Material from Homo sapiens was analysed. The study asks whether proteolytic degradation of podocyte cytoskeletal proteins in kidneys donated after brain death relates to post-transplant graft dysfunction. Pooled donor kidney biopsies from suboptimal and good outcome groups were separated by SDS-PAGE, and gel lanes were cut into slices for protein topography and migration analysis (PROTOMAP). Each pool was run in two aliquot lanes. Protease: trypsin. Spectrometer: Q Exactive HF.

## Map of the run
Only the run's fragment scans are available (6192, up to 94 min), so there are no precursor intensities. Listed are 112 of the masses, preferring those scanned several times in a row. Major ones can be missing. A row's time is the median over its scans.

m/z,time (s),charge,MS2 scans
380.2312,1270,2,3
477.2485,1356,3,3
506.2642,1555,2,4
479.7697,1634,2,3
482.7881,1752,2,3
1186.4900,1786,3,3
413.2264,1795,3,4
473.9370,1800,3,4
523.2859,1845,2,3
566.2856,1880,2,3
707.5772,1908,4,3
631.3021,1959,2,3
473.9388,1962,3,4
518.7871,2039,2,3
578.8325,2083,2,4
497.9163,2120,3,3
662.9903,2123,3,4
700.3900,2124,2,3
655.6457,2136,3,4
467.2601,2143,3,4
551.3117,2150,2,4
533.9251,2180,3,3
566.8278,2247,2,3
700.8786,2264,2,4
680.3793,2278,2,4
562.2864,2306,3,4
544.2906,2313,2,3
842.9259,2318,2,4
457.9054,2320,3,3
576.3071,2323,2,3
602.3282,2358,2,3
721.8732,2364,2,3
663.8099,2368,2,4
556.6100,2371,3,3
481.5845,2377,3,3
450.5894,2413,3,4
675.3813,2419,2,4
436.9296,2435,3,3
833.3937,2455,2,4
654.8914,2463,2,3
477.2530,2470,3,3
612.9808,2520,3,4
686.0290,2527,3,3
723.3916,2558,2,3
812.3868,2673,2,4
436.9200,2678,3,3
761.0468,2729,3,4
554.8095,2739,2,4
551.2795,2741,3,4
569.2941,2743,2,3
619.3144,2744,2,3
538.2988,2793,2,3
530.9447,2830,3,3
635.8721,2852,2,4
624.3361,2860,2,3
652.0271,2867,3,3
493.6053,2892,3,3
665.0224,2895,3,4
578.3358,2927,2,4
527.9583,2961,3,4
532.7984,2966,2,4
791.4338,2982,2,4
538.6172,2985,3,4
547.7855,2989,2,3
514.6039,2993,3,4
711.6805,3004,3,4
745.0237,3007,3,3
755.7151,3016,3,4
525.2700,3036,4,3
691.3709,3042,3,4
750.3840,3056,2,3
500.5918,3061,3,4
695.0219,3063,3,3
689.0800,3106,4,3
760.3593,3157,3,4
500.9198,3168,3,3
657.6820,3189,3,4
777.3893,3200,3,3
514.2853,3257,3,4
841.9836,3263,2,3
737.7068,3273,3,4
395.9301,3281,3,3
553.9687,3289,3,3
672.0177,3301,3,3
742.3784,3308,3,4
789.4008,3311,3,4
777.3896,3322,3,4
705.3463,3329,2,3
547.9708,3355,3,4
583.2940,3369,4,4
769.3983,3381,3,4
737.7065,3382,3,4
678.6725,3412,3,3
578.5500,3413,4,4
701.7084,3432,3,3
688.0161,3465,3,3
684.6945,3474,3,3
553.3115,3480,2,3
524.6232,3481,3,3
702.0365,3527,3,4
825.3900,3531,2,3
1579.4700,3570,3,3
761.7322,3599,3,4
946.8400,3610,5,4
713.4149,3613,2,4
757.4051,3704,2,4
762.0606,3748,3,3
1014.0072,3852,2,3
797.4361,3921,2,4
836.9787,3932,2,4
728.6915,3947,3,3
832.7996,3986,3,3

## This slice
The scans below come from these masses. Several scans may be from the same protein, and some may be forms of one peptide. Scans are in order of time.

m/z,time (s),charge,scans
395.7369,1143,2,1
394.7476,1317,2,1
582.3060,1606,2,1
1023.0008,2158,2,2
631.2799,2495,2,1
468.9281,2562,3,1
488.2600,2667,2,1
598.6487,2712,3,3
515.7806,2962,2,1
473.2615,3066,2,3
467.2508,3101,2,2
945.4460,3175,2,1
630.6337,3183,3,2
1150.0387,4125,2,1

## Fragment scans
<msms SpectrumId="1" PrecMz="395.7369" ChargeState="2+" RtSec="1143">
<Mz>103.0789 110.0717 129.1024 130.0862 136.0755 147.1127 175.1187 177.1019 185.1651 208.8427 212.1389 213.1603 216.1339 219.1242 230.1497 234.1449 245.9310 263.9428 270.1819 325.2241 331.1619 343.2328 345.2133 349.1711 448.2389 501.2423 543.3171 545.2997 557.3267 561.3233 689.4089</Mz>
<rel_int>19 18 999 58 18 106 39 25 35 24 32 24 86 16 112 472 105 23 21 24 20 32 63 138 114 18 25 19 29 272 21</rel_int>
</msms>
Candidates:
1) TKLVDSK 99%
Fragment annotation:
- 129.1024: y1-H2O
- 130.0862: y1-NH3
- 147.1127: y1
- 185.1651: int LV-CO
- 212.1389: b2-H2O
- 213.1603: int LV
- 216.1339: y2-H2O
- 230.1497: b2
- 234.1449: y2
- 325.2241: b3-H2O
- 331.1619: y3-H2O
- 343.2328: b3
- 345.2133: y6 2+
- 349.1711: y3
- 448.2389: y4
- 543.3171: y5-H2O
- 557.3267: b5
- 561.3233: y5

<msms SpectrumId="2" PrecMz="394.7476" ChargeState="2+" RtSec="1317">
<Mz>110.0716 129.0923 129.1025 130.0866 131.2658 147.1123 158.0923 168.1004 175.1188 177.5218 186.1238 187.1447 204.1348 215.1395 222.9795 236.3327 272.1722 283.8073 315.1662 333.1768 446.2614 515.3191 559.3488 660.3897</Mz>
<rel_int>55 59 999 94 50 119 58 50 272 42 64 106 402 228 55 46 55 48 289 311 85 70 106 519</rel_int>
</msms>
Candidates:
1) KTLIEGK 99%
Fragment annotation:
- 129.1025: y1-H2O
- 130.0866: y1-NH3
- 147.1123: y1
- 186.1238: y2-H2O
- 187.1447: int TL-CO
- 204.1348: y2
- 215.1395: int TL
- 315.1662: y3-H2O
- 333.1768: y3
- 446.2614: y4
- 559.3488: y5
- 660.3897: y6

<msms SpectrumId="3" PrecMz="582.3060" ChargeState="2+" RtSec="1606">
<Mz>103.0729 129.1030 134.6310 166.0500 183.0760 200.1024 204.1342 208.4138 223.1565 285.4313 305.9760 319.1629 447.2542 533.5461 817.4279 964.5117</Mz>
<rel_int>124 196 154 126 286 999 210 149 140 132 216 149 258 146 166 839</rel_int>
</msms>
Candidates:
1) AQFEQLKDGK 99%
Fragment annotation:
- 129.1030: y1-H2O
- 183.0760: b2-NH3
- 200.1024: b2
- 204.1342: y2
- 319.1629: y3
- 447.2542: y4
- 817.4279: y7
- 964.5117: y8

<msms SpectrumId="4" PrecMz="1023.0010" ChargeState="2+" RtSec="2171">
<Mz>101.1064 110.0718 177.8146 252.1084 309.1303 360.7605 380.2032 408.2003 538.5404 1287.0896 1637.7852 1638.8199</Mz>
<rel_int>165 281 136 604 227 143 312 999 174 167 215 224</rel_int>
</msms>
Candidates:
1) HNGVPSQTSPTVTYDSNLK 60%
2) other 40%
Fragment annotation:
- 101.1064: imm. K
- 110.0718: imm. H
- 252.1084: b2
- 309.1303: b3
- 380.2032: a4
- 408.2003: b4
- 1637.7852: y15

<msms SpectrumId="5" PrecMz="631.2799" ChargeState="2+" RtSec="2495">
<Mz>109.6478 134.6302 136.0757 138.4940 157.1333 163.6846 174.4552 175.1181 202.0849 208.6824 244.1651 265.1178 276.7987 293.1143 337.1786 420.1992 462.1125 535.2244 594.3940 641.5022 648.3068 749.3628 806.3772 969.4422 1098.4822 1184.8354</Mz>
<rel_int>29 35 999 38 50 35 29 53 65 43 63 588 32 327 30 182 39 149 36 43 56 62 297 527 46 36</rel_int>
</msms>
Candidates:
1) YEYGTLDNMR 99%
Fragment annotation:
- 136.0757: imm. Y
- 175.1181: y1
- 265.1178: a2
- 293.1143: b2
- 420.1992: y3
- 535.2244: y4
- 648.3068: y5
- 749.3628: y6
- 806.3772: y7
- 969.4422: y8
- 1098.4822: y9

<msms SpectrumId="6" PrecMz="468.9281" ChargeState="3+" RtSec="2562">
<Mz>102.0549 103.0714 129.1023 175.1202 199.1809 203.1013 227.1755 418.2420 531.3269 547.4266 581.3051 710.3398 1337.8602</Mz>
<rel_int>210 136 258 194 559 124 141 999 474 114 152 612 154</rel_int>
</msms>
Candidates:
1) TTVKDLSELGSVR 90%
Fragment annotation:
- 102.0549: imm. E
- 175.1202: y1
- 203.1013: b2
- 418.2420: y4
- 531.3269: y5

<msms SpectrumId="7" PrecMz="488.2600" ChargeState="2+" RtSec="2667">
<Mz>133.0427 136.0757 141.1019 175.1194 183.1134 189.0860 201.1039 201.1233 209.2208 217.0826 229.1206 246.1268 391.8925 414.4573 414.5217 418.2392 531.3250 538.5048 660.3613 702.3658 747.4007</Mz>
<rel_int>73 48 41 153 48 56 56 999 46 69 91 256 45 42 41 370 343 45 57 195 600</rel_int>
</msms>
Relative to scan 6, this peptide measures about 429.26 Da lighter. The peaks in common include scan 6's y1, y4 and y5.
Candidates:
1) DLSELGSVR 99%
Fragment annotation:
- 175.1194: y1
- 189.0860: int SE-CO
- 201.1233: a2
- 217.0826: int SE
- 229.1206: b2
- 418.2392: y4
- 531.3250: y5
- 660.3613: y6
- 747.4007: y7

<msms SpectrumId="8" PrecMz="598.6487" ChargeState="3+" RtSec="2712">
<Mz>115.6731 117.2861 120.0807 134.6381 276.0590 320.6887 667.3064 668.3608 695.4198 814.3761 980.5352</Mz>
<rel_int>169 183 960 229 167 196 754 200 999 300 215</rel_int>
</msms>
Candidates:
1) SSVHANAFPSTPVNPLR 60%
2) other 40%
Fragment annotation:
- 120.0807: imm. F
- 667.3064: b7
- 695.4198: y6
- 814.3761: b8
- 980.5352: y9

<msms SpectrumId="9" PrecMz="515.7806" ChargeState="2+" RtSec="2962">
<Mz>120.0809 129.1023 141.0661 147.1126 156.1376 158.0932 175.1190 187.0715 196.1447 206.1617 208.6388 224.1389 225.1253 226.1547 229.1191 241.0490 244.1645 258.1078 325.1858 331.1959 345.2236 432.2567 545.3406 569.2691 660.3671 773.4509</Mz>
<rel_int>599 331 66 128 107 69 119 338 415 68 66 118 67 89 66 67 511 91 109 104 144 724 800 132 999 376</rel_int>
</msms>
Candidates:
1) EGALDLSGLR 99%
Fragment annotation:
- 158.0932: y1-NH3
- 175.1190: y1
- 187.0715: b2
- 229.1191: int LD
- 258.1078: b3
- 345.2236: y3
- 432.2567: y4
- 545.3406: y5
- 660.3671: y6
- 773.4509: y7

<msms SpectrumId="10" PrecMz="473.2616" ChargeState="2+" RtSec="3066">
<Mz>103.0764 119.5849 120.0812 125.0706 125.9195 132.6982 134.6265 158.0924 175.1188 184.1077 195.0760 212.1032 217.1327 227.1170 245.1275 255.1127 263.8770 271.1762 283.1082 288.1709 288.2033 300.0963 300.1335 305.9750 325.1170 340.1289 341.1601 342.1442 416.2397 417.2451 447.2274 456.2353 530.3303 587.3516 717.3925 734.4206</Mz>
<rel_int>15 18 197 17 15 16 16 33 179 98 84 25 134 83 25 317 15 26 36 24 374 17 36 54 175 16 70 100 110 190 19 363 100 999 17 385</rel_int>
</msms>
Candidates:
1) NPFGIEIR 99%
Fragment annotation:
- 120.0812: imm. F
- 158.0924: y1-NH3
- 175.1188: y1
- 184.1077: a2
- 195.0760: b2-NH3
- 212.1032: b2
- 217.1327: int PF-CO
- 245.1275: int PF
- 271.1762: y2-NH3
- 288.2033: y2
- 341.1601: b3-H2O
- 342.1442: b3-NH3
- 416.2397: y7 2+
- 417.2451: y3
- 447.2274: int FGIE
- 530.3303: y4
- 587.3516: y5
- 717.3925: y6-NH3
- 734.4206: y6

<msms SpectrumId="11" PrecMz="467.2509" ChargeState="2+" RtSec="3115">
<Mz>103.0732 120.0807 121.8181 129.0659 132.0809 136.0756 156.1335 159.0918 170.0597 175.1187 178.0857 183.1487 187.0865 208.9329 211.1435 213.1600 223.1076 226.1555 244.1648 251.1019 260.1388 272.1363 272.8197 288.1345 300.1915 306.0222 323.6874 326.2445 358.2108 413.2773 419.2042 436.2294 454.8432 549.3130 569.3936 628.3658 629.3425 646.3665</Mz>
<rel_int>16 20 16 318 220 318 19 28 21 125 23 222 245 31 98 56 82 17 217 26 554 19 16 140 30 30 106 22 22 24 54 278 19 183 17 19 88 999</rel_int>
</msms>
Candidates:
1) TWPIFNR 95%
Fragment annotation:
- 120.0807: imm. F
- 159.0918: imm. W
- 175.1187: y1
- 183.1487: int PI-CO
- 211.1435: int PI
- 260.1388: a2
- 272.1363: y2-NH3
- 288.1345: b2
- 323.6874: y5 2+
- 358.2108: int PIF
- 419.2042: y3-NH3
- 436.2294: y3
- 549.3130: y4
- 629.3425: y5-NH3
- 646.3665: y5

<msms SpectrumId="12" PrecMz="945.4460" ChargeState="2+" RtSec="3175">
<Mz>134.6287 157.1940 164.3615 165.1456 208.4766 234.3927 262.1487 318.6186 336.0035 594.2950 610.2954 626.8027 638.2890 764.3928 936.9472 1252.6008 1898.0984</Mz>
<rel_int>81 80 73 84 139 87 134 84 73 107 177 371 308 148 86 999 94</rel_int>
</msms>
Candidates:
1) DASLNHPPYMPYLESR 60%
2) other 40%
Fragment annotation:
- 262.1487: y2
- 610.2954: a6
- 626.8027: y10 2+
- 638.2890: b6
- 764.3928: y6
- 1252.6008: y10

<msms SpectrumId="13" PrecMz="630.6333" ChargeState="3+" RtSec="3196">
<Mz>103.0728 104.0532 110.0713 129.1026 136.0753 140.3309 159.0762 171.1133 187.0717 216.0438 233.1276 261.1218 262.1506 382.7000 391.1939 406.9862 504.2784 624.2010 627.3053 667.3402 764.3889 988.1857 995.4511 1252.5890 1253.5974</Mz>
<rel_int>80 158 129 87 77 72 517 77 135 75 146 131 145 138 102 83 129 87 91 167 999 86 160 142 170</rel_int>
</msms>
Candidates:
1) DASLNHPPYMPYLESR 99%
Fragment annotation:
- 104.0532: imm. M
- 110.0713: imm. H
- 136.0753: imm. Y
- 159.0762: a2
- 187.0717: b2
- 233.1276: int PY-CO
- 261.1218: int PY
- 262.1506: y2
- 382.7000: y6 2+
- 391.1939: y3
- 504.2784: y4
- 667.3402: y5
- 764.3889: y6
- 995.4511: b9
- 1252.5890: y10
- 1253.5974: y10 M+1

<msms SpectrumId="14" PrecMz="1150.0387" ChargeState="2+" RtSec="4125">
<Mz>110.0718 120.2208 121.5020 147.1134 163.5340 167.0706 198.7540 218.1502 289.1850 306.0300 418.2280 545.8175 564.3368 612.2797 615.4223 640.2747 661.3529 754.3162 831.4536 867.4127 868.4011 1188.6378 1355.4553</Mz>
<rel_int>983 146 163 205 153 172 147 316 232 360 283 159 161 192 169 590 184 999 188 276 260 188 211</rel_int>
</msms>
Candidates:
1) [Gln->pyro-Glu]-QYDIHNLYGYSMAVATAEAAK 90%
Fragment annotation:
- 110.0718: imm. H
- 147.1134: y1
- 218.1502: y2
- 289.1850: y3
- 418.2280: y4
- 612.2797: a5
- 640.2747: b5
- 661.3529: y7
- 754.3162: b6
- 831.4536: y9
- 867.4127: b7

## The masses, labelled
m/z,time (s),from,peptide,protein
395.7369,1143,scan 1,TKLVDSK,LRP1
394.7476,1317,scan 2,KTLIEGK,LRP1
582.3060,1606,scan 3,AQFEQLKDGK,PLEC
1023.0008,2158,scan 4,HNGVPSQTSPTVTYDSNLK (uncertain),"MGAM, if the peptide is right"
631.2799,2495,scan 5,YEYGTLDNMR,MGAM
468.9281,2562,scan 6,TTVKDLSELGSVR,PLEC
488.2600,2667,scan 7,DLSELGSVR,PLEC
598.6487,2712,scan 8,SSVHANAFPSTPVNPLR (uncertain),"MGAM, if the peptide is right"
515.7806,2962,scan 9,EGALDLSGLR,PCK2
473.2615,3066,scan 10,NPFGIEIR,MGAM
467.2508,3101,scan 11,TWPIFNR,MGAM
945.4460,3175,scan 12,DASLNHPPYMPYLESR (uncertain),"MGAM, if the peptide is right"
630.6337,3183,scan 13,DASLNHPPYMPYLESR,MGAM
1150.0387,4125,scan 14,[Gln->pyro-Glu]-QYDIHNLYGYSMAVATAEAAK,MGAM

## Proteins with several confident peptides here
- Scans 1 and 2: 2 peptides of Prolow-density lipoprotein receptor-related protein 1 (LRP1, Q07954). These scans cover residues 359-365 and 640-646 of its 4544 residues.
- Scans 3, 6 and 7: 3 peptides of Plectin (PLEC, Q15149). These scans cover residues 3463-3485 of its 4684 residues.
- Scans 5, 10, 11, 13 and 14: 5 peptides of Maltase-glucoamylase (MGAM, O43451). These scans cover residues 282-288, 385-394, 579-599, 1090-1097 and 2334-2349 of its 2753 residues. Scans 4, 8 and 12 may belong here too.